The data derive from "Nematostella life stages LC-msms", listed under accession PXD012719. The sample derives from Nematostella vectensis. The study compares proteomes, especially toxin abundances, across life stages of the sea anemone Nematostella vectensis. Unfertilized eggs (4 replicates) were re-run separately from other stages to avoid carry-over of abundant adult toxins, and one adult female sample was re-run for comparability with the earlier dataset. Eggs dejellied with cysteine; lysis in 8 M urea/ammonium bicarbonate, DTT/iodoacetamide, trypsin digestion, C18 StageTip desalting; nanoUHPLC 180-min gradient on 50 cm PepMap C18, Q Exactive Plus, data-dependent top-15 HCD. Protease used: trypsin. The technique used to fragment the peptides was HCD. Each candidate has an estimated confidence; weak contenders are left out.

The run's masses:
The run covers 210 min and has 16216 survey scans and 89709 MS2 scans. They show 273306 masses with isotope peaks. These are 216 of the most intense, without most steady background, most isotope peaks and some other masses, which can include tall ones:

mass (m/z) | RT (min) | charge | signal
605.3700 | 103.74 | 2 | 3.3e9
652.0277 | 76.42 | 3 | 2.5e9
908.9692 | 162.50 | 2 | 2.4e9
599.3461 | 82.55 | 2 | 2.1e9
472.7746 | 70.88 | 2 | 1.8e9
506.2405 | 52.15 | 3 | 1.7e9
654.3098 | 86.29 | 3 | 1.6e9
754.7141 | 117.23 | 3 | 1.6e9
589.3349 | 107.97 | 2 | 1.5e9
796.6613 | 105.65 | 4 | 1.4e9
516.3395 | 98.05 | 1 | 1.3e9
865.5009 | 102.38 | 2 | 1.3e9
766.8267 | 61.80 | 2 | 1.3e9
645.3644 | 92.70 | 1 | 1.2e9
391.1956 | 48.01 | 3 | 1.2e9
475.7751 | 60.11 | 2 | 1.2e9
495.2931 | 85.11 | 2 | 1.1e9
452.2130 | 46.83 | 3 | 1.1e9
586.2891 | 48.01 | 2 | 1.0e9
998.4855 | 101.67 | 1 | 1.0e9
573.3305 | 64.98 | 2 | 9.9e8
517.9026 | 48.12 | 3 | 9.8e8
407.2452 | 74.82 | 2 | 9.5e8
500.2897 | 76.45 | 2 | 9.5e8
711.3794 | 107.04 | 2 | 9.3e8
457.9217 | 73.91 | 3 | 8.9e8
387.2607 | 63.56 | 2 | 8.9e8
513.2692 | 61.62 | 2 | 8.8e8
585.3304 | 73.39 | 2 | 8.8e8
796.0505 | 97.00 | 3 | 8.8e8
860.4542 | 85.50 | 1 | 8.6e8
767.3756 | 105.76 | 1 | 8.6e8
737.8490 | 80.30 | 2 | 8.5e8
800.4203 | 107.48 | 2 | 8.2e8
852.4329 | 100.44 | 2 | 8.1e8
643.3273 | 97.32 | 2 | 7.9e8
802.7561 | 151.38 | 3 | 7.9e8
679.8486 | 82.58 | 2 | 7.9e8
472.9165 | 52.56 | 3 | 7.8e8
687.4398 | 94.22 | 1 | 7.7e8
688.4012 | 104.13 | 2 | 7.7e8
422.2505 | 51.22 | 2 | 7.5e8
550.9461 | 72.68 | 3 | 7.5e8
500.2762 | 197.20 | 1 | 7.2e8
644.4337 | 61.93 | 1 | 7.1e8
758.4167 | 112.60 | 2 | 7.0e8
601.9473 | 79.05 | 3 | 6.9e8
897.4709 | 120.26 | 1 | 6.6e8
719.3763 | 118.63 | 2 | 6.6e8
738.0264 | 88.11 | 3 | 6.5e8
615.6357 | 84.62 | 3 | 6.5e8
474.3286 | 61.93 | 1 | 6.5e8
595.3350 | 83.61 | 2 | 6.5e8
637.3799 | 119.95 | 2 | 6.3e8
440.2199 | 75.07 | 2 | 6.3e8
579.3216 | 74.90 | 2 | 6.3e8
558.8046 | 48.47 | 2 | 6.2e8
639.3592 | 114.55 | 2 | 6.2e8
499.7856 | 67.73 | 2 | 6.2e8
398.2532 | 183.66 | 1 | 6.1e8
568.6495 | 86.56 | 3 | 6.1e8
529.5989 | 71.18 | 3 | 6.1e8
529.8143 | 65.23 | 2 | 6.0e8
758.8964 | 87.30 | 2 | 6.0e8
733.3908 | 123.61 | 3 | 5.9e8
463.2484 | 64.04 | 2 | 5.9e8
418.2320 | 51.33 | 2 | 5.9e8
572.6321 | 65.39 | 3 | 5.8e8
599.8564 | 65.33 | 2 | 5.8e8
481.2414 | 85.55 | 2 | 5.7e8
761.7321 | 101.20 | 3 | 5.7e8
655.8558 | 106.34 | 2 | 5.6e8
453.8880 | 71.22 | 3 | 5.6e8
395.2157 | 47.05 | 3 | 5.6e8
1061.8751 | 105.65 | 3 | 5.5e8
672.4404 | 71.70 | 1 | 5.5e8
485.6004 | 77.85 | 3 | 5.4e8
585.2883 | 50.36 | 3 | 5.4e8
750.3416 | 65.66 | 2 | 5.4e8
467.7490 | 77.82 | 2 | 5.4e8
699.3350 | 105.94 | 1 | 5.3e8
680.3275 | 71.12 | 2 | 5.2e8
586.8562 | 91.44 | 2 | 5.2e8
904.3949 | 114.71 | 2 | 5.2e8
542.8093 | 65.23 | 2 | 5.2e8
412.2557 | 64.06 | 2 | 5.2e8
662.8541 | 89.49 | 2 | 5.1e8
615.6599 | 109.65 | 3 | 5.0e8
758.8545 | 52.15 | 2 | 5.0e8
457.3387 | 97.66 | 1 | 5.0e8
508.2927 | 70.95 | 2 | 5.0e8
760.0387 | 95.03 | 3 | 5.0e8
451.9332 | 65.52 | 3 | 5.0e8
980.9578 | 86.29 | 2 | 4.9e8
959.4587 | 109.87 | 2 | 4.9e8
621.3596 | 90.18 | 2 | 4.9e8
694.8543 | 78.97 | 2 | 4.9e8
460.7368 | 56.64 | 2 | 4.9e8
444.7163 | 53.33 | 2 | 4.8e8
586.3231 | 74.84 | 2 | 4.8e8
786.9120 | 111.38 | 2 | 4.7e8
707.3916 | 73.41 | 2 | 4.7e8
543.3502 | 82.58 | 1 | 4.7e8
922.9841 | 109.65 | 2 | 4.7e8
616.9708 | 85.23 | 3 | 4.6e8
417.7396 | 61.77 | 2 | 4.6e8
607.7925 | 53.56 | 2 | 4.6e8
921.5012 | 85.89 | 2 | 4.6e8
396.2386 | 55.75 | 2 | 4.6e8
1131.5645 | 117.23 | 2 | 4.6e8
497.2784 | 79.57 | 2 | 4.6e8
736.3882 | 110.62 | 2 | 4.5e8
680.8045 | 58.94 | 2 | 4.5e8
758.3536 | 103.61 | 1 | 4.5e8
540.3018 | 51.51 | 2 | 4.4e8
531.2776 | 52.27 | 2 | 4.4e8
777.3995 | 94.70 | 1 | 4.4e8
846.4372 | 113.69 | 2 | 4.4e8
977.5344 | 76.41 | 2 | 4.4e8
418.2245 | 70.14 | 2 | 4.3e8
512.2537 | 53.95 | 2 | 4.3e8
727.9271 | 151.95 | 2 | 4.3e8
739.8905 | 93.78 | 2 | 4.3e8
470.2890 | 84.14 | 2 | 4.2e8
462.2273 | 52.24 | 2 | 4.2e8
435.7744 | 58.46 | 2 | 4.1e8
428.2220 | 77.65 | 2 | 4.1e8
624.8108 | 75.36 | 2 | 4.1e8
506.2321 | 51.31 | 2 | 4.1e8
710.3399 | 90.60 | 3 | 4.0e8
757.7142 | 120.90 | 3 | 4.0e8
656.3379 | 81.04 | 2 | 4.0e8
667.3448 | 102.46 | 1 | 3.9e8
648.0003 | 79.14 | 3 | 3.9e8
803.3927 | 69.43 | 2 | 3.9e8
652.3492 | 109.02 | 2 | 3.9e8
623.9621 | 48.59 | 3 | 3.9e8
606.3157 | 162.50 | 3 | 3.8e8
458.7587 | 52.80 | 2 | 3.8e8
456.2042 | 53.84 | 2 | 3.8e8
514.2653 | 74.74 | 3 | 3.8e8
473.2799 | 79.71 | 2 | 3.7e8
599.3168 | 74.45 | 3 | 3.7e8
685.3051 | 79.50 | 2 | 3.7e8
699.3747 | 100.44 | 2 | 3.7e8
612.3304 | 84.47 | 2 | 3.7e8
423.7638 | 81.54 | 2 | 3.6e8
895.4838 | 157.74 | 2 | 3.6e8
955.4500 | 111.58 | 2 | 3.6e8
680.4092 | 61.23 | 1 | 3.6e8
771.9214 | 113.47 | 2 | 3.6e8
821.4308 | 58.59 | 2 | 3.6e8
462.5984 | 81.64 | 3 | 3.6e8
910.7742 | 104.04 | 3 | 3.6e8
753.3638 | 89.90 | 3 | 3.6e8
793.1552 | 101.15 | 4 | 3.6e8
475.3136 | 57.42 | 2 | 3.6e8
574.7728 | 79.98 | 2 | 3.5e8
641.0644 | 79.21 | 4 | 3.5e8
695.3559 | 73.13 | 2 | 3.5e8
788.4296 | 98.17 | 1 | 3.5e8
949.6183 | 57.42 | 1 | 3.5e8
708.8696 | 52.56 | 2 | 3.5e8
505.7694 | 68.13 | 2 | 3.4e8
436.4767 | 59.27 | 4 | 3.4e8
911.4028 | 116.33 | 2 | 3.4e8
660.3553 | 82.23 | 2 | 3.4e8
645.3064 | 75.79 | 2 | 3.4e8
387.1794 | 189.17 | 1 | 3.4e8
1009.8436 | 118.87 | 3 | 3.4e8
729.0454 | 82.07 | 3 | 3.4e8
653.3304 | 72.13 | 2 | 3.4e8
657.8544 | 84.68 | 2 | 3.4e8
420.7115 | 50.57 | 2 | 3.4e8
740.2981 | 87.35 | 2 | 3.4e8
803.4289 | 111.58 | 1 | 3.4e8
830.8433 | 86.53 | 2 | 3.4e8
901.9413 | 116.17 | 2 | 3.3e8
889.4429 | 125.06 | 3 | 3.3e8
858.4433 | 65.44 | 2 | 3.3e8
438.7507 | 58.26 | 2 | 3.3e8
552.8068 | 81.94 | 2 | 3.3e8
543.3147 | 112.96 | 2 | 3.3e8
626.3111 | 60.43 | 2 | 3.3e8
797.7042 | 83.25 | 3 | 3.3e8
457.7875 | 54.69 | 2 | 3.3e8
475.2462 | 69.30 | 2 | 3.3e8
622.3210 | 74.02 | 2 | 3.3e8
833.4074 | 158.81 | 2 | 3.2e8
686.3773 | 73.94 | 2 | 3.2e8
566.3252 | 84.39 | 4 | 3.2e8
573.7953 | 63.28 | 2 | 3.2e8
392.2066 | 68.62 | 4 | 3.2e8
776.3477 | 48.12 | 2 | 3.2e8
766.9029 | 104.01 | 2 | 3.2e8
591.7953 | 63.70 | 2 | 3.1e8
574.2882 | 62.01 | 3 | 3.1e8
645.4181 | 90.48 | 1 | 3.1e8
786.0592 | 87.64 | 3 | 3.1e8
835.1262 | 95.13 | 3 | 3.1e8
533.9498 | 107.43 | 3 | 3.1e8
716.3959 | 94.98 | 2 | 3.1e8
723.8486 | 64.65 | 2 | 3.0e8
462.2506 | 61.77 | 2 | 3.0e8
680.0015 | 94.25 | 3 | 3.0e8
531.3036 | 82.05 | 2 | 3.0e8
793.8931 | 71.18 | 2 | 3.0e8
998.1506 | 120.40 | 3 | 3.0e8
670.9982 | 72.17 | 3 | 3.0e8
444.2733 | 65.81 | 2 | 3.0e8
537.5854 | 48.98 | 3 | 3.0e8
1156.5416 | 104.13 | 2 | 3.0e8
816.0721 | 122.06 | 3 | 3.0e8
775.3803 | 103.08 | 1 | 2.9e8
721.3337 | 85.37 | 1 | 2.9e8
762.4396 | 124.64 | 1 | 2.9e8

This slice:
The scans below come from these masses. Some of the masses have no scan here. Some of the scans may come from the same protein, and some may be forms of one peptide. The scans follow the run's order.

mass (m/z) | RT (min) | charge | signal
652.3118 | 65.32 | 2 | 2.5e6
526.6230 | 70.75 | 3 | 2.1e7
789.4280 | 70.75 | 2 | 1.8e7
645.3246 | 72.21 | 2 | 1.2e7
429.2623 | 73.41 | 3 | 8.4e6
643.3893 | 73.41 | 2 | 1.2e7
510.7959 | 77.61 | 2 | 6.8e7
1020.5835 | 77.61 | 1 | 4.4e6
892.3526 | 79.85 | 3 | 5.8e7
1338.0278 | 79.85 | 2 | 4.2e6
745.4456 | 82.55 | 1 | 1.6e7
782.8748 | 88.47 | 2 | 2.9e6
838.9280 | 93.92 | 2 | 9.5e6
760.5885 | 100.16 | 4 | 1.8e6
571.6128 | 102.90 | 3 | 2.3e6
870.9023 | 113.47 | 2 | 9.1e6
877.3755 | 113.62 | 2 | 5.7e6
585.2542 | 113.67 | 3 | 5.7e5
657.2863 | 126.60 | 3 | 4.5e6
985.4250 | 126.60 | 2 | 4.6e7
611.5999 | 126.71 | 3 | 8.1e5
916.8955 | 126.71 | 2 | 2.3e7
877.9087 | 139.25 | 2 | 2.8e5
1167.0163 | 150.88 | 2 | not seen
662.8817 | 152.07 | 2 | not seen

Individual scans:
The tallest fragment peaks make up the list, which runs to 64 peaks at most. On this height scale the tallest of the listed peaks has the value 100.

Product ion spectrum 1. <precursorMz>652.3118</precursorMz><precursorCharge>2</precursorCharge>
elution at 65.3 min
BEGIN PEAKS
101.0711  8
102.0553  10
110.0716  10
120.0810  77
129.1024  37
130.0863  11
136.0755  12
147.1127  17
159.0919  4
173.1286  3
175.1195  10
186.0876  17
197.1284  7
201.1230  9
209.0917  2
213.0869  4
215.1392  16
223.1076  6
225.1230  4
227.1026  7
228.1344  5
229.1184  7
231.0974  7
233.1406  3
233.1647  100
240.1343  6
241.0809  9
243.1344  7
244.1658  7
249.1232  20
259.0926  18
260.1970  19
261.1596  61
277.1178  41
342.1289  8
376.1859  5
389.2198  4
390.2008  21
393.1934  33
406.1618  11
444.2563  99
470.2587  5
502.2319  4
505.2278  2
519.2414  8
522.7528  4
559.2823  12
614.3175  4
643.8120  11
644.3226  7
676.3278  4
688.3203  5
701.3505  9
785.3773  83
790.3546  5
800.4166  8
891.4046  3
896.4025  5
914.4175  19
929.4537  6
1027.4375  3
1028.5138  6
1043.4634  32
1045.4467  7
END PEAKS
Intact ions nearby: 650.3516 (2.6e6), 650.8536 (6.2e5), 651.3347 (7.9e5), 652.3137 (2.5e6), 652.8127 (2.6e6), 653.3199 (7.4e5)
Possible peptides:
* LFEEPEDPATR [0.99]
From: Serine/threonine-protein phosphatase 2A 55 kDa regulatory subunit B (NEMVEDRAFT_v1g192352, A7SQ97)
Assignments: 102.06 -> imm. E, 120.08 -> imm. F, 175.12 -> y1, 209.09 -> internal-EP-H2O, 213.09 -> internal-DP, 227.10 -> internal-EP, 231.10 -> internal-EE-CO, 233.16 -> a2, 241.08 -> internal-EE-H2O, 249.12 -> internal-FE-CO, 259.09 -> internal-EE, 261.16 -> b2, 277.12 -> internal-FE, 342.13 -> internal-PED, 390.20 -> b3, 393.19 -> y7++, 406.16 -> internal-FEE, 444.26 -> y4, 519.24 -> b4, 559.28 -> y5, 688.32 -> y6, 785.38 -> y7, 896.40 -> y8-H2O, 914.42 -> y8, 1043.46 -> y9

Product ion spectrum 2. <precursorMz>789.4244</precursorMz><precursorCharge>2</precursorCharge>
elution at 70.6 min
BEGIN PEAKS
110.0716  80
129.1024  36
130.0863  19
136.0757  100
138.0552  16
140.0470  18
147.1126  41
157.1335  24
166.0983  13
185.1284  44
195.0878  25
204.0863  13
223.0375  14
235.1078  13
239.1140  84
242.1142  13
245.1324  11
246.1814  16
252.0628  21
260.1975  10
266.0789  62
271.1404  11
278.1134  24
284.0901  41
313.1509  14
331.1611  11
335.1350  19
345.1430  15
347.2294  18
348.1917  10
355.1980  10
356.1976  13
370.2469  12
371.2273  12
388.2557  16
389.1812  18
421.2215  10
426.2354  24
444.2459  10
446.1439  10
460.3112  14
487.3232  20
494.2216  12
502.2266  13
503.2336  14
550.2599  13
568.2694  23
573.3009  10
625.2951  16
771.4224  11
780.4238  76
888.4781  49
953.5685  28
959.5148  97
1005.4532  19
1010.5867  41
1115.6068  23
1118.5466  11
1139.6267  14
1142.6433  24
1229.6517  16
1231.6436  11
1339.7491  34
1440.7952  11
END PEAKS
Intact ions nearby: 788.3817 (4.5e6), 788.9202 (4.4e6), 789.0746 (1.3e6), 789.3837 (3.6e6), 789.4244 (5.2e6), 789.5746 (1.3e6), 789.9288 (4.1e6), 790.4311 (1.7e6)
Possible peptides:
* HTSLEGPPGEILTVK [0.90]
From: GH18 domain-containing protein (NEMVEDRAFT_v1g177213, A7RFM3)
Assignments: 110.07 -> imm. H, 129.10 -> y1-H2O, 130.09 -> y1-NH3, 147.11 -> y1, 239.11 -> b2, 246.18 -> y2, 347.23 -> y3, 371.23 -> y7-H2O++, 421.22 -> b4-H2O, 460.31 -> y4, 503.23 -> b10++, 550.26 -> b5-H2O, 568.27 -> b5, 625.30 -> b6, 780.42 -> precursor-H2O++, 953.57 -> y9, 1005.45 -> b10, 1010.59 -> y10, 1118.55 -> b11, 1139.63 -> y11, 1231.64 -> b12, 1339.75 -> y13, 1440.80 -> y14

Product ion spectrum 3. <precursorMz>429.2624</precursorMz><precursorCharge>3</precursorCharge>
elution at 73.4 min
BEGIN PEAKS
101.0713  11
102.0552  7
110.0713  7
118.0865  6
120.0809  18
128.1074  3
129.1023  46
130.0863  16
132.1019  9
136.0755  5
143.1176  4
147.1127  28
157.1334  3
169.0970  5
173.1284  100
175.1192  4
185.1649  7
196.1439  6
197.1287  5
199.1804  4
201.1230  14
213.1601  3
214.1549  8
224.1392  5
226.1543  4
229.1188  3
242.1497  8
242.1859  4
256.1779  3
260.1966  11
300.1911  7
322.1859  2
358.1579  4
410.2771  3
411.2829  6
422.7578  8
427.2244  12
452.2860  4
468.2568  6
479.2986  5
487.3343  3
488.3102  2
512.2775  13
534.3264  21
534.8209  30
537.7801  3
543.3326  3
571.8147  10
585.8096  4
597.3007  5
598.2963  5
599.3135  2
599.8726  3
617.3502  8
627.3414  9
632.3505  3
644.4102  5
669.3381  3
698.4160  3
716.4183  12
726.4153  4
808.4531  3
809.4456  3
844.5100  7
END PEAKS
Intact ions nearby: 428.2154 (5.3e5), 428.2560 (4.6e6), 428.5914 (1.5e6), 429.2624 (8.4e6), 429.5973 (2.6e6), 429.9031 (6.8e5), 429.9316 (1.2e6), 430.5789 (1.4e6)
Possible peptides:
* SLQLKVEEVIK [0.99]
From: GH18 domain-containing protein (NEMVEDRAFT_v1g177213, A7RFM3)
Assignments: 101.07 -> imm. Q, 102.06 -> imm. E, 129.10 -> y1-H2O, 130.09 -> y1-NH3, 147.11 -> y1, 173.13 -> a2, 185.16 -> internal-VI-CO, 201.12 -> b2, 213.16 -> internal-VI, 214.15 -> internal-LQ-CO, 229.12 -> internal-VE, 242.15 -> internal-LQ, 242.19 -> y2-H2O, 260.20 -> y2, 358.16 -> internal-VEE, 422.76 -> y7++, 479.30 -> y8++, 488.31 -> y4, 534.33 -> y9-H2O++, 534.82 -> y9-NH3++, 543.33 -> y9++, 599.87 -> y10++, 617.35 -> y5, 716.42 -> y6, 844.51 -> y7

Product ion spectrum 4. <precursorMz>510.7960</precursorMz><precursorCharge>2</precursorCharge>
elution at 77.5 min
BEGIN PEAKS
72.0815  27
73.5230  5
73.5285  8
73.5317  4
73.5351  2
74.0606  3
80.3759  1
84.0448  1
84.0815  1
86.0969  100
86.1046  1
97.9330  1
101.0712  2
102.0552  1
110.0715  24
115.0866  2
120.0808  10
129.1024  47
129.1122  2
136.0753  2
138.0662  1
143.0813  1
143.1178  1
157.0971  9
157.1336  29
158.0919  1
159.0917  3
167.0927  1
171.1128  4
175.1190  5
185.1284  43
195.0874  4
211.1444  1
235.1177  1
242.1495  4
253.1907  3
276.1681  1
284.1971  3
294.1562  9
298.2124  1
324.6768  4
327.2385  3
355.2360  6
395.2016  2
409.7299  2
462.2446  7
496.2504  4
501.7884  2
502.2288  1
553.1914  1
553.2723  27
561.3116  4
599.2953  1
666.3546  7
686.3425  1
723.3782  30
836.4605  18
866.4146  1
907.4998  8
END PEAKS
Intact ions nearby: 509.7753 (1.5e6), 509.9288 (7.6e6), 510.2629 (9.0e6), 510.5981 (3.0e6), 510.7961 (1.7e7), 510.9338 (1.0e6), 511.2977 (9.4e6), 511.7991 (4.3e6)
Possible peptides:
* IALGLGTYGR [0.99]
From: GH18 domain-containing protein (NEMVEDRAFT_v1g177213, A7RFM3)
Assignments: 74.06 -> imm. T, 86.10 -> imm. L/I, 129.11 -> imm. R, 136.08 -> imm. Y, 143.12 -> internal-LG-CO, 157.13 -> a2, 158.09 -> y1-NH3, 171.11 -> internal-LG, 175.12 -> y1, 185.13 -> b2, 242.15 -> internal-ALG, 284.20 -> internal-LGL, 298.21 -> b3, 324.68 -> y6-H2O++, 327.24 -> a4, 355.24 -> b4, 395.20 -> y3, 409.73 -> y8-H2O++, 496.25 -> y4, 501.79 -> precursor-H2O++, 553.27 -> y5, 666.35 -> y6, 723.38 -> y7, 836.46 -> y8, 907.50 -> y9

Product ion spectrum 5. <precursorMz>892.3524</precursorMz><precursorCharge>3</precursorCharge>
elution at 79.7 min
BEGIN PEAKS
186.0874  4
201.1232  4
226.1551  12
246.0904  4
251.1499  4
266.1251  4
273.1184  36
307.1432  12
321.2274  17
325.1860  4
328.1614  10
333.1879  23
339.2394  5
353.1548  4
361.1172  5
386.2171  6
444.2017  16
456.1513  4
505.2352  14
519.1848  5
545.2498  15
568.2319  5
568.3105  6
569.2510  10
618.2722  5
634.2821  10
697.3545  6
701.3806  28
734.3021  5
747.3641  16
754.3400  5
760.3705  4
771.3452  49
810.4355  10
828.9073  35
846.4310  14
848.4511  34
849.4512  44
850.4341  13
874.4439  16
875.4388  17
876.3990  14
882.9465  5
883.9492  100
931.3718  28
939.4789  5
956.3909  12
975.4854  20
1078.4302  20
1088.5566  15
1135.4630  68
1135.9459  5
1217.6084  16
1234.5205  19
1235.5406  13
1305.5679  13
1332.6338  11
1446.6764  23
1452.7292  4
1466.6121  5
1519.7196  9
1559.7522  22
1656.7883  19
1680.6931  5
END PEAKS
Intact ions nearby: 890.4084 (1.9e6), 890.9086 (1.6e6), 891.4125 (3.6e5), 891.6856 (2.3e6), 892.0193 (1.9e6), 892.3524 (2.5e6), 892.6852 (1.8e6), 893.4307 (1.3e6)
Possible peptides:
* SANMDGWC[+57.0215]ATNC[+57.0215]AVGFC[+57.0215]PETHC[+57.0215]K isolated at M+2 [0.98]
From: GH18 domain-containing protein (NEMVEDRAFT_v1g177213, A7RFM3)
Assignments: 273.12 -> b3, 307.14 -> y2, 361.12 -> internal-NMD, 444.20 -> y3, 519.18 -> b5, 545.25 -> y4, 568.23 -> y9++, 771.35 -> y6, 931.37 -> y7, 956.39 -> y16++, 1078.43 -> y8, 1135.46 -> y9, 1234.52 -> y10, 1305.57 -> y11, 1680.69 -> y14

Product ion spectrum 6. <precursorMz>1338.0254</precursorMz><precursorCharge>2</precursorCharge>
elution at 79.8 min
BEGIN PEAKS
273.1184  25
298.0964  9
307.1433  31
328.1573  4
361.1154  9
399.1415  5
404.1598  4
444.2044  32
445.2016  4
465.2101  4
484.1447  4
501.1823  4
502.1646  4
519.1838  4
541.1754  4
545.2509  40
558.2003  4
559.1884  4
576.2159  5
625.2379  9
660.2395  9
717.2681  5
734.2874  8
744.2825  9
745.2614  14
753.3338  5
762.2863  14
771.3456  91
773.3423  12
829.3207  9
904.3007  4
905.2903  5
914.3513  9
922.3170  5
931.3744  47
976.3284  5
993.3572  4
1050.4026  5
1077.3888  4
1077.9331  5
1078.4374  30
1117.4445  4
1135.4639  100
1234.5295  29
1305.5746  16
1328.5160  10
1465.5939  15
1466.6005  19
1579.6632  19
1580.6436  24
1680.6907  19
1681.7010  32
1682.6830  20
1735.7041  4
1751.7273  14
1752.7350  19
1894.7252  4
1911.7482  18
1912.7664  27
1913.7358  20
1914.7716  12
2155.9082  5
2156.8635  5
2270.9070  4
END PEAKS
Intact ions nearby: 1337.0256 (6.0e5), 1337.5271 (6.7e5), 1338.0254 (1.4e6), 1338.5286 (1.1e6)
Possible peptides:
* SANMDGWC[+57.0215]ATNC[+57.0215]AVGFC[+57.0215]PETHC[+57.0215]K isolated at M+2 [0.99]
From: GH18 domain-containing protein (NEMVEDRAFT_v1g177213, A7RFM3)
Assignments: 273.12 -> b3, 298.10 -> internal-HC[+57.0215], 307.14 -> y2, 361.12 -> internal-NMD, 399.14 -> internal-THC[+57.0215], 404.16 -> b4, 444.20 -> y3, 465.21 -> internal-PETH, 501.18 -> b5-H2O, 502.16 -> b5-NH3, 519.18 -> b5, 545.25 -> y4, 558.20 -> b6-H2O, 559.19 -> b6-NH3, 576.22 -> b6, 625.24 -> internal-PETHC[+57.0215], 734.29 -> a7, 744.28 -> b7-H2O, 745.26 -> b7-NH3, 753.33 -> y6-H2O, 762.29 -> b7, 771.35 -> y6, 904.30 -> b8-H2O, 905.29 -> b8-NH3, 914.35 -> y7-NH3, 922.32 -> b8, 931.37 -> y7, 976.33 -> b9-NH3, 993.36 -> b9, 1077.39 -> b10-NH3, 1077.93 -> y18++, 1078.44 -> y8, 1117.44 -> y9-H2O, 1135.46 -> y9, 1234.53 -> y10, 1305.57 -> y11, 1328.52 -> precursor-NH3++, 1465.59 -> y12, 1466.60 -> y12 iso1, 1579.66 -> y13, 1680.69 -> y14, 1681.70 -> y14 iso1, 1751.73 -> y15, 1752.74 -> y15 iso1, 1894.73 -> y16-NH3, 1911.75 -> y16, 1912.77 -> y16 iso1

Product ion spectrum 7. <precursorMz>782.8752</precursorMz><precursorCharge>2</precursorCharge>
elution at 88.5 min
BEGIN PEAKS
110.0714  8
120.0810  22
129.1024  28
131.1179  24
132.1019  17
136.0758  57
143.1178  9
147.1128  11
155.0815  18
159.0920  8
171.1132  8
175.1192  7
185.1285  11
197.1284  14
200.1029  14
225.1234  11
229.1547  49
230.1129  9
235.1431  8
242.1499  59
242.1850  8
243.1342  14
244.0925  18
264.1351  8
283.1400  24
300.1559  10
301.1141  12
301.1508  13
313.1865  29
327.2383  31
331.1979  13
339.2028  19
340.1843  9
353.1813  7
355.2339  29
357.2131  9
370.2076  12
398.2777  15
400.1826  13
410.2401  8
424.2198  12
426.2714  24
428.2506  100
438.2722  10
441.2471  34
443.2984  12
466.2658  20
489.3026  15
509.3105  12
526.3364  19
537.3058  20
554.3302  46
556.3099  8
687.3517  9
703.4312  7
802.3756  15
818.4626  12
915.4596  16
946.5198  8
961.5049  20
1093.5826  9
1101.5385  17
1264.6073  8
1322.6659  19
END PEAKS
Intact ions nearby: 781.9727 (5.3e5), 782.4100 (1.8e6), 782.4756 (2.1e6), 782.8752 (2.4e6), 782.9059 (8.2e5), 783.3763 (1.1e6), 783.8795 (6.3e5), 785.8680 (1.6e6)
Possible peptides:
* ATQYWIDMGAPPSK [0.99]
From: GH18 domain-containing protein (NEMVEDRAFT_v1g177213, A7RFM3)
Assignments: 129.10 -> y1-H2O, 136.08 -> imm. Y, 147.11 -> y1, 155.08 -> b2-H2O, 159.09 -> imm. W, 283.14 -> b3-H2O, 301.15 -> b3, 313.19 -> y3-H2O, 331.20 -> y3, 353.18 -> internal-APPS, 410.24 -> y4-H2O, 428.25 -> y4, 556.31 -> y6, 687.35 -> y7, 802.38 -> y8, 915.46 -> y9, 1101.54 -> y10, 1264.61 -> y11

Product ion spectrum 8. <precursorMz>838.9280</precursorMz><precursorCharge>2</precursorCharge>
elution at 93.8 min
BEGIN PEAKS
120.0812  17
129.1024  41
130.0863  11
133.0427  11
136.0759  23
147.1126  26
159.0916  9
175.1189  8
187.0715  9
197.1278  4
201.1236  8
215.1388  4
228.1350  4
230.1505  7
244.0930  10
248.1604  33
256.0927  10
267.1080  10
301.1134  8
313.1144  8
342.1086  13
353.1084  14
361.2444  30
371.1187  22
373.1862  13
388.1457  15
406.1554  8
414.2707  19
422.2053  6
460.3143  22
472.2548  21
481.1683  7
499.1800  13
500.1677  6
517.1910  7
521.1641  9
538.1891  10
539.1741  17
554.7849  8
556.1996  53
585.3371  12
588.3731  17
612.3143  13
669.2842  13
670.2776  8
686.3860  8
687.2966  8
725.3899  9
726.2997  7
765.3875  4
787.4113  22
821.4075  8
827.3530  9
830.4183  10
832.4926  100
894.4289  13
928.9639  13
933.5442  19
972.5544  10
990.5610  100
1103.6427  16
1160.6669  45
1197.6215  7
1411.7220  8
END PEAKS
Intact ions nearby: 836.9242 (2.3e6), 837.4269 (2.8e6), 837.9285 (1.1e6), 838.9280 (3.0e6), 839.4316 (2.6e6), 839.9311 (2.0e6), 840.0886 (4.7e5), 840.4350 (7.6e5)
Possible peptides:
* EGSDQGLGTPFGAVITK [0.99]
From: CMP/dCMP-type deaminase domain-containing protein (NEMVEDRAFT_v1g101232, A7S1Z2)
Assignments: 120.08 -> imm. F, 129.10 -> y1-H2O, 130.09 -> y1-NH3, 147.11 -> y1, 187.07 -> b2, 197.13 -> internal-IT-H2O, 215.14 -> internal-IT, 228.14 -> internal-GLG, 230.15 -> y2-H2O, 244.09 -> internal-DQ, 248.16 -> y2, 256.09 -> b3-H2O, 301.11 -> internal-DQG, 361.24 -> y3, 371.12 -> b4-H2O, 373.19 -> internal-PFGA, 388.15 -> internal-GSDQ, 460.31 -> y4, 472.25 -> internal-PFGAV, 499.18 -> b5-H2O, 500.17 -> b5-NH3, 517.19 -> b5, 556.20 -> b6-H2O, 585.34 -> internal-PFGAVI, 588.37 -> y6, 669.28 -> b7-H2O, 687.30 -> b7, 726.30 -> b8-H2O, 827.35 -> b9-H2O, 830.42 -> precursor-NH3++, 832.49 -> y8, 933.54 -> y9, 972.55 -> y10-H2O, 990.56 -> y10, 1103.64 -> y11, 1160.67 -> y12

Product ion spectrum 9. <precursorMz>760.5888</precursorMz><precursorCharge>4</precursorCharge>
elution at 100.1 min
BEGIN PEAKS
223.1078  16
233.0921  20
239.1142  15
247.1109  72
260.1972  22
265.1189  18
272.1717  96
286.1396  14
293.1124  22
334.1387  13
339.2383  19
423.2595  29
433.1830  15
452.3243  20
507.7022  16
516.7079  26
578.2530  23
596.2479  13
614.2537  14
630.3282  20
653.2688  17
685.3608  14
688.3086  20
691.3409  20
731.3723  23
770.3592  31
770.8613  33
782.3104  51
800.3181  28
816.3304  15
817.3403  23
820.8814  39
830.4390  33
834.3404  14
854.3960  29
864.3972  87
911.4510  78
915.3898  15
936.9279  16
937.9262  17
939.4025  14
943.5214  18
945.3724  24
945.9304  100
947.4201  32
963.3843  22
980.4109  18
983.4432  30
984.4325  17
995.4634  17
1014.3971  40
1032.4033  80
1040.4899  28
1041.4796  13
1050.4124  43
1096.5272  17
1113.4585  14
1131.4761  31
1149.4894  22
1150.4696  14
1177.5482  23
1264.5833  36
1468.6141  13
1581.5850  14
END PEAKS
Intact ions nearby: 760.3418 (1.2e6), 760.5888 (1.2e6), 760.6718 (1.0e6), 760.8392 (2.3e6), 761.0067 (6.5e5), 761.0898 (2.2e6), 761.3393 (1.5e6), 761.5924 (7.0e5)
Possible peptides:
* ESPHYGEYSVYSTFQSHEPEFDYLK [0.99]
From: Serine/threonine-protein phosphatase 2A 55 kDa regulatory subunit B (NEMVEDRAFT_v1g192352, A7SQ97)
Assignments: 260.20 -> y2, 265.12 -> internal-EY-CO, 286.14 -> a3, 293.11 -> internal-EY, 423.26 -> y3, 433.18 -> b4-H2O, 516.71 -> b9-H2O++, 596.25 -> b5-H2O, 614.25 -> b5, 653.27 -> b6-H2O, 685.36 -> y5, 688.31 -> y11-NH3++, 770.36 -> y12++, 770.86 -> y12++ iso1, 782.31 -> b7-H2O, 800.32 -> b7, 820.88 -> y13++, 864.40 -> y14++, 911.45 -> y7, 936.93 -> y15-H2O++, 945.37 -> b8-H2O, 945.93 -> y15++, 963.38 -> b8, 995.46 -> y16++, 1032.40 -> b9-H2O, 1040.49 -> y8, 1050.41 -> b9, 1131.48 -> b10-H2O, 1149.49 -> b10, 1177.55 -> y9, 1264.58 -> y10

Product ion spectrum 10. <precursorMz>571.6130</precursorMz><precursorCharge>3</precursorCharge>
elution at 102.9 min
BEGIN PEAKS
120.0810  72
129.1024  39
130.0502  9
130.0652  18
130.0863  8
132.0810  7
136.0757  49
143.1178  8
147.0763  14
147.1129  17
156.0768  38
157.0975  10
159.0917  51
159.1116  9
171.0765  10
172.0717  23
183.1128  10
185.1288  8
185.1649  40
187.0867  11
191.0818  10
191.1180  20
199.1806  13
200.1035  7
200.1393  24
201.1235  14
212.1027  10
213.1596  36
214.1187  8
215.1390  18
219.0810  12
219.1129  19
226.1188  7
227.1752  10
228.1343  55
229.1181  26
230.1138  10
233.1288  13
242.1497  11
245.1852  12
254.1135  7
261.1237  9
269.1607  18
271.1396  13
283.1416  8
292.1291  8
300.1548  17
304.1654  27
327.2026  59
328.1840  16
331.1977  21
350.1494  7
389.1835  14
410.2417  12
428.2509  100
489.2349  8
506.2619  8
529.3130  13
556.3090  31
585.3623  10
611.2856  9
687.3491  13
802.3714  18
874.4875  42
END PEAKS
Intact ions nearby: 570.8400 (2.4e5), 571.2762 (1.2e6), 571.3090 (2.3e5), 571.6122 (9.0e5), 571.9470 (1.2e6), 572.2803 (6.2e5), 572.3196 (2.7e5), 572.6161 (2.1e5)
Possible peptides:
* FATQYWIDMGAPPSK isolated at M+1 [0.99]
From: GH18 domain-containing protein (NEMVEDRAFT_v1g177213, A7RFM3)
Assignments: 120.08 -> imm. F, 129.10 -> y1-H2O, 130.09 -> y1-NH3, 136.08 -> imm. Y, 147.11 -> y1, 157.10 -> y3-H2O++, 159.09 -> imm. W, 191.12 -> a2, 219.11 -> b2, 226.12 -> internal-GAP, 331.20 -> y3, 410.24 -> y4-H2O, 428.25 -> y4, 556.31 -> y6, 611.29 -> b5, 687.35 -> y7, 802.37 -> y8

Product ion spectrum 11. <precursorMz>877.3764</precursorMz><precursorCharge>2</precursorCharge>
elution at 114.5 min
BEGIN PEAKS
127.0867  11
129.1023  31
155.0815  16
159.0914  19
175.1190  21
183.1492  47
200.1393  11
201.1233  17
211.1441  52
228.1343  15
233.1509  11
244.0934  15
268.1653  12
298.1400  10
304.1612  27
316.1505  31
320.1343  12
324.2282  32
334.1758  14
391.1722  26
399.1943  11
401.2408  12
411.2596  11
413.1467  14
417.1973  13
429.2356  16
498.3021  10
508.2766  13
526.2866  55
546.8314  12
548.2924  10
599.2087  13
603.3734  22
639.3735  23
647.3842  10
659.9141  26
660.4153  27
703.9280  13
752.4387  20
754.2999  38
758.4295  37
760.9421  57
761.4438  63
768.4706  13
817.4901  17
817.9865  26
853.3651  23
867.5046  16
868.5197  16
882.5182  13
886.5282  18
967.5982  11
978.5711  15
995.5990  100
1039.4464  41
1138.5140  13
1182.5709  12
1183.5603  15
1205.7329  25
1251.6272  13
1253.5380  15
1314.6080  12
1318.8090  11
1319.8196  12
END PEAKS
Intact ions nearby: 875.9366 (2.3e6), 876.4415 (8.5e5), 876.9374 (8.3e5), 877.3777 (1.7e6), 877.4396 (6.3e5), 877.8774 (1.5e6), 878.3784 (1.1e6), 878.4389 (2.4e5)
Possible peptides:
* QDWADVWVGYDDER [0.99]
From: GH18 domain-containing protein (NEMVEDRAFT_v1g177213, A7RFM3)
Assignments: 159.09 -> imm. W, 175.12 -> y1, 244.09 -> b2, 304.16 -> y2, 413.15 -> b3-NH3, 599.21 -> b5-NH3, 754.30 -> y6, 853.37 -> y7, 1039.45 -> y8, 1138.51 -> y9, 1253.54 -> y10

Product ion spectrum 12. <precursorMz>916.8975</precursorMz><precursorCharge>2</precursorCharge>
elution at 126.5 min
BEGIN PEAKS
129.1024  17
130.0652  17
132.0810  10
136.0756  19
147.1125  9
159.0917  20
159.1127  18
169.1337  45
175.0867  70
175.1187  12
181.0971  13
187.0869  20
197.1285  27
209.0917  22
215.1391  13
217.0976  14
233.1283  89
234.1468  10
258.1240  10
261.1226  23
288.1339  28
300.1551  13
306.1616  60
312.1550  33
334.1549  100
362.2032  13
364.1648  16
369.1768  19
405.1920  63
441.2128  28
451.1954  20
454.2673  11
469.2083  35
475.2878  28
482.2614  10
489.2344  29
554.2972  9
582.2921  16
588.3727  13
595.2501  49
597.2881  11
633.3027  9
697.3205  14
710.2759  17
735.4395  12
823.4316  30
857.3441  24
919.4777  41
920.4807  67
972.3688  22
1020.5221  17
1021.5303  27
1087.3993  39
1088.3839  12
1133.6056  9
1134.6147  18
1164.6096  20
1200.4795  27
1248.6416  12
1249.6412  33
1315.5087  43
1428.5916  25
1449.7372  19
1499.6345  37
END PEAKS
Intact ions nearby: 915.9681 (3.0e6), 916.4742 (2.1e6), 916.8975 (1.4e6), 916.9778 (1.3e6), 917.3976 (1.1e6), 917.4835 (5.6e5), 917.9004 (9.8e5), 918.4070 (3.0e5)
Possible peptides:
* FWALDLDDFDGSSC[+57.0215]GK [0.99]
From: GH18 domain-containing protein (NEMVEDRAFT_v1g177213, A7RFM3)
Assignments: 129.10 -> y1-H2O, 147.11 -> y1, 159.09 -> imm. W, 300.16 -> internal-ALD, 306.16 -> a2, 334.15 -> b2, 364.16 -> y3, 405.19 -> b3, 451.20 -> y4, 595.25 -> y6, 633.30 -> b5, 710.28 -> y7, 857.34 -> y8, 972.37 -> y9, 1087.40 -> y10, 1200.48 -> y11, 1315.51 -> y12, 1428.59 -> y13, 1499.63 -> y14

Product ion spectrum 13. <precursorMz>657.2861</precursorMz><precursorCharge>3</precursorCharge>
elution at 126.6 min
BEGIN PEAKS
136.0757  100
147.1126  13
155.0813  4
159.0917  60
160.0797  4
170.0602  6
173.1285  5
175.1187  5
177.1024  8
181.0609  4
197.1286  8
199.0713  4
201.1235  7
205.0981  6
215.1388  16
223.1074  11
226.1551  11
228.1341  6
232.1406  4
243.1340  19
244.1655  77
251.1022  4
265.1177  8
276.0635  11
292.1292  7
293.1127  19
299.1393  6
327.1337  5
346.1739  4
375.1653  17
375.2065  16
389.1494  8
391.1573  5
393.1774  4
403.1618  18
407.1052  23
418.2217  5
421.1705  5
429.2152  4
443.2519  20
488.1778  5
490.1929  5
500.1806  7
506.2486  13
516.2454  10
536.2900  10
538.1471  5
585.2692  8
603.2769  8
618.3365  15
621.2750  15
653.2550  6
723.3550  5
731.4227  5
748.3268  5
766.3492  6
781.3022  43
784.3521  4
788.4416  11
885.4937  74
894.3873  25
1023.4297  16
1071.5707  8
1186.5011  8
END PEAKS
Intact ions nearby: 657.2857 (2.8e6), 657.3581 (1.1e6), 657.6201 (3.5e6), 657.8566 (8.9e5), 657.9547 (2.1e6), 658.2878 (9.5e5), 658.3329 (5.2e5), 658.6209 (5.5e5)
Possible peptides:
* ESGFLSYYEIC[+57.0215]DMMPK [0.99]
From: GH18 domain-containing protein (NEMVEDRAFT_v1g177213, A7RFM3)
Assignments: 136.08 -> imm. Y, 147.11 -> y1, 173.13 -> internal-LS-CO, 177.10 -> internal-GF-CO, 199.07 -> b2-H2O, 201.12 -> internal-LS, 205.10 -> internal-GF, 215.14 -> internal-EI-CO, 223.11 -> internal-SY-CO, 226.16 -> y2-H2O, 243.13 -> internal-EI, 244.17 -> y2, 251.10 -> internal-SY, 265.12 -> internal-YE-CO, 276.06 -> internal-C[+57.0215]D, 292.13 -> internal-SGF, 293.11 -> internal-YE, 299.14 -> internal-YY-CO, 327.13 -> internal-YY, 375.21 -> y3, 389.15 -> internal-IC[+57.0215]D, 391.16 -> y6++, 393.18 -> a4, 403.16 -> b4-H2O, 407.11 -> internal-C[+57.0215]DM, 421.17 -> b4, 506.25 -> y4, 516.25 -> b5-H2O, 538.15 -> internal-C[+57.0215]DMM, 603.28 -> b6-H2O, 621.28 -> y5, 766.35 -> b7-H2O, 781.30 -> y6, 784.35 -> b7, 894.39 -> y7, 1023.43 -> y8, 1186.50 -> y9

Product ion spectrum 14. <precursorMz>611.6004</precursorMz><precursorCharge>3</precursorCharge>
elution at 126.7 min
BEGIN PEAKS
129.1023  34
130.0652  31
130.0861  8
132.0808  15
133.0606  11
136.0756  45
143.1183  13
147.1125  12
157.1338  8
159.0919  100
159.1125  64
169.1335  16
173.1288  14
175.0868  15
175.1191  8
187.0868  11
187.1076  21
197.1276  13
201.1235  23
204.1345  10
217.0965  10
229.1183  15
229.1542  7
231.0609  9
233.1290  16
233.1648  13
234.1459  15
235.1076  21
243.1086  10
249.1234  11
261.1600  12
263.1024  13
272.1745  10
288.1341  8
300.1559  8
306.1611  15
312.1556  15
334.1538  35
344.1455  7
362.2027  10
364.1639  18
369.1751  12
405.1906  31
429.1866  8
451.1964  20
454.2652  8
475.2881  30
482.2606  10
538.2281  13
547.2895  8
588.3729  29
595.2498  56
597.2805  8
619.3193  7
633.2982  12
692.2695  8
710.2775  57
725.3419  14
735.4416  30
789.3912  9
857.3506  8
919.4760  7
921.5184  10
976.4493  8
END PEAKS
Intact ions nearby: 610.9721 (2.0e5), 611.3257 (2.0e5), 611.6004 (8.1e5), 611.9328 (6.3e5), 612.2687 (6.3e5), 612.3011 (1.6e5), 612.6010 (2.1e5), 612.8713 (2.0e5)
The same neutral mass as scan 12, at another charge and at about the same time. The peaks in common include scan 12's b3, b5, y1, y3, y4, y6, y7 and y8.
Possible peptides:
* FWALDLDDFDGSSC[+57.0215]GK [0.99]
From: GH18 domain-containing protein (NEMVEDRAFT_v1g177213, A7RFM3)
Assignments: 129.10 -> y1-H2O, 130.09 -> y1-NH3, 147.11 -> y1, 159.09 -> imm. W, 187.11 -> y2-NH3, 204.13 -> y2, 217.10 -> y4-H2O++, 300.16 -> internal-ALD, 306.16 -> a2, 334.15 -> b2, 344.15 -> internal-DLD, 364.16 -> y3, 405.19 -> b3, 451.20 -> y4, 538.23 -> y5, 595.25 -> y6, 633.30 -> b5, 692.27 -> y7-H2O, 710.28 -> y7, 857.35 -> y8, 976.45 -> b8

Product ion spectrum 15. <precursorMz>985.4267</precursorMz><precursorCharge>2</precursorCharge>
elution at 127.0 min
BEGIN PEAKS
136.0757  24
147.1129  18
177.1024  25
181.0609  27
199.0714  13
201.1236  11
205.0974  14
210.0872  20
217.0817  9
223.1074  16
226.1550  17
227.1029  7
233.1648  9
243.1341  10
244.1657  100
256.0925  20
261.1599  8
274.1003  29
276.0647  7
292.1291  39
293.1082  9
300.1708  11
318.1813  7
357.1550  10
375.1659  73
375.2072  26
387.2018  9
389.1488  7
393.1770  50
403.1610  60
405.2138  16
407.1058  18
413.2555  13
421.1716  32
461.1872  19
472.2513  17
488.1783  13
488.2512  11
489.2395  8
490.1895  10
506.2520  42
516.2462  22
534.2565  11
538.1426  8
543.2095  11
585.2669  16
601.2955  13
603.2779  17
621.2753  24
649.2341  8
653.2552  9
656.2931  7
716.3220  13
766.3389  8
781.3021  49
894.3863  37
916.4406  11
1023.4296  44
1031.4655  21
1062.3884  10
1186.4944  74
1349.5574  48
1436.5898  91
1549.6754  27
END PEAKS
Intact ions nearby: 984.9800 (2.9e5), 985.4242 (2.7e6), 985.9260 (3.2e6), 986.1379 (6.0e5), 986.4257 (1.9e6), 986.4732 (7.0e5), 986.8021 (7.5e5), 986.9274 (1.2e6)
Same neutral mass as scan 13, in a different charge state and at about the same time. Shared peaks include scan 13's y2, y3, y4, y5, y6, y7, y8 and y9.
Possible peptides:
* ESGFLSYYEIC[+57.0215]DMMPK [0.99]
From: GH18 domain-containing protein (NEMVEDRAFT_v1g177213, A7RFM3)
Assignments: 136.08 -> imm. Y, 147.11 -> y1, 177.10 -> internal-GF-CO, 199.07 -> b2-H2O, 201.12 -> internal-LS, 205.10 -> internal-GF, 217.08 -> b2, 226.16 -> y2-H2O, 233.16 -> internal-FL-CO, 243.13 -> internal-EI, 244.17 -> y2, 256.09 -> b3-H2O, 261.16 -> internal-FL, 274.10 -> b3, 276.06 -> internal-C[+57.0215]D, 292.13 -> internal-SGF, 318.18 -> internal-GFL, 375.21 -> y3, 389.15 -> internal-IC[+57.0215]D, 393.18 -> a4, 403.16 -> b4-H2O, 405.21 -> internal-SGFL, 407.11 -> internal-C[+57.0215]DM, 421.17 -> b4, 506.25 -> y4, 516.25 -> b5-H2O, 534.26 -> b5, 538.14 -> internal-C[+57.0215]DMM, 543.21 -> internal-SYYE, 603.28 -> b6-H2O, 621.28 -> y5, 766.34 -> b7-H2O, 781.30 -> y6, 894.39 -> y7, 1023.43 -> y8, 1186.49 -> y9, 1436.59 -> y11, 1549.68 -> y12

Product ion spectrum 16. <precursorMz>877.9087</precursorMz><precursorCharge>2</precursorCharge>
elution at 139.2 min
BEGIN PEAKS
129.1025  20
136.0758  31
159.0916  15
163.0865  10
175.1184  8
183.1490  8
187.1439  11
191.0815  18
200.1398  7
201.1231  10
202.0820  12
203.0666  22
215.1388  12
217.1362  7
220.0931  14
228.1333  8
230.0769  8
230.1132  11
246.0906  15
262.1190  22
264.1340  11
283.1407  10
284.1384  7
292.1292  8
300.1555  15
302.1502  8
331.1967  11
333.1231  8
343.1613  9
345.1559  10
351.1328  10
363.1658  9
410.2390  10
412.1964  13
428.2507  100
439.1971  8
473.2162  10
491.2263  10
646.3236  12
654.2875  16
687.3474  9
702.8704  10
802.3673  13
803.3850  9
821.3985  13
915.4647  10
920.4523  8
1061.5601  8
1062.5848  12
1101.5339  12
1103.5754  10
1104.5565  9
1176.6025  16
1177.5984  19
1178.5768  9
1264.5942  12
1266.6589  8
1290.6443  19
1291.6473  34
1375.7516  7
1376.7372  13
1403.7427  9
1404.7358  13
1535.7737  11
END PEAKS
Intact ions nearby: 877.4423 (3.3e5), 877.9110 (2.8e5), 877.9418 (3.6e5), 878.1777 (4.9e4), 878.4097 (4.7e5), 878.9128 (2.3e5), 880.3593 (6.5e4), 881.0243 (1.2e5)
Compared with scan 7, this peptide measures about 190.07 Da heavier. The peaks in common include that scan's y3, y4, y7, y8, y9, y10 and y11. Moved by the same mass: scan 7's b3 to 491.23 (b4 here).
Possible peptides:
* [+43.0058]-FATQYWIDMGAPPSK [0.90]
From: GH18 domain-containing protein (NEMVEDRAFT_v1g177213, A7RFM3)
Assignments: 129.10 -> y1-H2O, 136.08 -> imm. Y, 159.09 -> imm. W, 163.09 -> a1, 191.08 -> b1, 262.12 -> b2, 331.20 -> y3, 345.16 -> b3-H2O, 363.17 -> b3, 410.24 -> y4-H2O, 428.25 -> y4, 473.22 -> b4-H2O, 491.23 -> b4, 654.29 -> b5, 687.35 -> y7, 802.37 -> y8, 915.46 -> y9, 1101.53 -> y10, 1264.59 -> y11

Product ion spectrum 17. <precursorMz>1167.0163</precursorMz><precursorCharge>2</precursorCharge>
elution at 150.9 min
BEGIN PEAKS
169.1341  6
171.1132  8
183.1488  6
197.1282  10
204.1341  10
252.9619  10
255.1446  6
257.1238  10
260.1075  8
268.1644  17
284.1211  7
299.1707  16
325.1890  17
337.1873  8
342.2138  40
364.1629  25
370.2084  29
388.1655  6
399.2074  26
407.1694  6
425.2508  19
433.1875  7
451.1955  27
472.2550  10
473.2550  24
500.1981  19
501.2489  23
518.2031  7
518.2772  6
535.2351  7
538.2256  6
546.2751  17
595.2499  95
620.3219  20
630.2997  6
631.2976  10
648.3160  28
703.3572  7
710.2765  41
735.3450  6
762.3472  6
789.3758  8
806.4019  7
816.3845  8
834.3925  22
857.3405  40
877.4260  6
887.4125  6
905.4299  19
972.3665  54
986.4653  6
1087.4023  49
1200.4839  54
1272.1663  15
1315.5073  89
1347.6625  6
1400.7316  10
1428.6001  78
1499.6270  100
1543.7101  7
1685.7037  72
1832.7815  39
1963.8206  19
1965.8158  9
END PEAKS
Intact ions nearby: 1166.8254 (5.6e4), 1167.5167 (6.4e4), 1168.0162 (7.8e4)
Against scan 12, this peptide measures about 500.24 Da heavier. The peaks in common include that scan's y7, y8, y9, y10, y11, y12, y13 and y14. Moved by the same mass: that scan's b2 to 834.39 (b8 here), b3 to 905.43 (b9 here).
Possible peptides:
* GLAGAMFWALDLDDFDGSSC[+57.0215]GK [0.99]
From: GH18 domain-containing protein (NEMVEDRAFT_v1g177213, A7RFM3)
Assignments: 171.11 -> b2, 204.13 -> y2, 260.11 -> internal-GAM, 299.17 -> b4, 342.21 -> a5, 364.16 -> y3, 370.21 -> b5, 433.19 -> y4-H2O, 451.20 -> y4, 473.26 -> a6, 501.25 -> b6, 518.28 -> internal-FWAL, 538.23 -> y5, 595.25 -> y6, 620.32 -> a7, 630.30 -> b7-H2O, 648.32 -> b7, 710.28 -> y7, 806.40 -> a8, 816.38 -> b8-H2O, 834.39 -> b8, 857.34 -> y8, 887.41 -> b9-H2O, 905.43 -> b9, 972.37 -> y9, 1087.40 -> y10, 1200.48 -> y11, 1315.51 -> y12, 1428.60 -> y13, 1499.63 -> y14, 1685.70 -> y15, 1832.78 -> y16, 1963.82 -> y17

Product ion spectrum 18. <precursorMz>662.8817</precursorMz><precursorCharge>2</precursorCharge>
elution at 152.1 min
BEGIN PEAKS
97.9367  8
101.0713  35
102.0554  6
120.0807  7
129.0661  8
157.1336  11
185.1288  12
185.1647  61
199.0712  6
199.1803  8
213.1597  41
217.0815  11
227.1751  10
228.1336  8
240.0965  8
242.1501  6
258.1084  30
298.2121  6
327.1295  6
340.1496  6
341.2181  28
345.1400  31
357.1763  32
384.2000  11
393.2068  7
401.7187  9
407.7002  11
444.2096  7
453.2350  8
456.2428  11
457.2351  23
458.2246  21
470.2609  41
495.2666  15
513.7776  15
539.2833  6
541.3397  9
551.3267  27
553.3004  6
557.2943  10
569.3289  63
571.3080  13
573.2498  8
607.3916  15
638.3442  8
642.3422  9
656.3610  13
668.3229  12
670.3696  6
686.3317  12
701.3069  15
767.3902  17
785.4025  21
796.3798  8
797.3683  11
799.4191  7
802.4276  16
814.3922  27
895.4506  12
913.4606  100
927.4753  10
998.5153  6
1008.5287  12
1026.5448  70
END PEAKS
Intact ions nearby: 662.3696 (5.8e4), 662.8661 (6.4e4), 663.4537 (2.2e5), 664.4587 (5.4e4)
Possible peptides: unidentified

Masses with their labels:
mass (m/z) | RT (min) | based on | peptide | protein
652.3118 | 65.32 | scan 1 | LFEEPEDPATR | Serine/threonine-protein phosphatase 2A 55 kDa regulatory subunit B (A7SQ97)
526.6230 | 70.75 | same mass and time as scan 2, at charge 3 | HTSLEGPPGEILTVK | GH18 domain-containing protein (A7RFM3)
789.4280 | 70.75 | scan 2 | HTSLEGPPGEILTVK | GH18 domain-containing protein (A7RFM3)
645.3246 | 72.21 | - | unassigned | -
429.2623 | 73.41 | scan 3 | SLQLKVEEVIK | GH18 domain-containing protein (A7RFM3)
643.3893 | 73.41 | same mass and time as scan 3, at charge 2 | SLQLKVEEVIK | GH18 domain-containing protein (A7RFM3)
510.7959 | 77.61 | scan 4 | IALGLGTYGR | GH18 domain-containing protein (A7RFM3)
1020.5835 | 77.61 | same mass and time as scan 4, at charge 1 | IALGLGTYGR | GH18 domain-containing protein (A7RFM3)
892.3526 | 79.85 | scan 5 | SANMDGWC[+57.0215]ATNC[+57.0215]AVGFC[+57.0215]PETHC[+57.0215]K isolated at M+2 | GH18 domain-containing protein (A7RFM3)
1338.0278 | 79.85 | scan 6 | SANMDGWC[+57.0215]ATNC[+57.0215]AVGFC[+57.0215]PETHC[+57.0215]K isolated at M+2 | GH18 domain-containing protein (A7RFM3)
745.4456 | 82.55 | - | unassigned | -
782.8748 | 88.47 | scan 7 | ATQYWIDMGAPPSK | GH18 domain-containing protein (A7RFM3)
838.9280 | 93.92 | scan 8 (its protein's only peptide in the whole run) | EGSDQGLGTPFGAVITK | CMP/dCMP-type deaminase domain-containing protein (A7S1Z2) (rests on one peptide)
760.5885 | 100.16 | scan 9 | ESPHYGEYSVYSTFQSHEPEFDYLK | Serine/threonine-protein phosphatase 2A 55 kDa regulatory subunit B (A7SQ97)
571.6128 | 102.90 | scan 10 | FATQYWIDMGAPPSK isolated at M+1 | GH18 domain-containing protein (A7RFM3)
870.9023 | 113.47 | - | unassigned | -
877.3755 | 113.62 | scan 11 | QDWADVWVGYDDER | GH18 domain-containing protein (A7RFM3)
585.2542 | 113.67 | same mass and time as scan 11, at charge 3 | QDWADVWVGYDDER | GH18 domain-containing protein (A7RFM3)
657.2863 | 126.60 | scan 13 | ESGFLSYYEIC[+57.0215]DMMPK | GH18 domain-containing protein (A7RFM3)
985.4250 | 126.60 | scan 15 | ESGFLSYYEIC[+57.0215]DMMPK | GH18 domain-containing protein (A7RFM3)
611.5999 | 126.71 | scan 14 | FWALDLDDFDGSSC[+57.0215]GK | GH18 domain-containing protein (A7RFM3)
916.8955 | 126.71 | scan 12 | FWALDLDDFDGSSC[+57.0215]GK | GH18 domain-containing protein (A7RFM3)
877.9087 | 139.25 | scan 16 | [+43.0058]-FATQYWIDMGAPPSK | GH18 domain-containing protein (A7RFM3)
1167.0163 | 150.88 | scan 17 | GLAGAMFWALDLDDFDGSSC[+57.0215]GK | GH18 domain-containing protein (A7RFM3)
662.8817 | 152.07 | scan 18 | unassigned | -

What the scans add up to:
- Scans 1 and 9: 2 peptides of Serine/threonine-protein phosphatase 2A 55 kDa regulatory subunit B (NEMVEDRAFT_v1g192352, A7SQ97). These scans cover residues 62-86 and 266-276 of its 446 residues.
- Scans 2, 3, 4, 5, 6, 7, 10, 11, 12, 13, 14, 15, 16 and 17: 10 peptides of GH18 domain-containing protein (NEMVEDRAFT_v1g177213, A7RFM3). These scans cover residues 226-265, 293-308, 328-352, 355-376 and 450-472 of its 474 residues.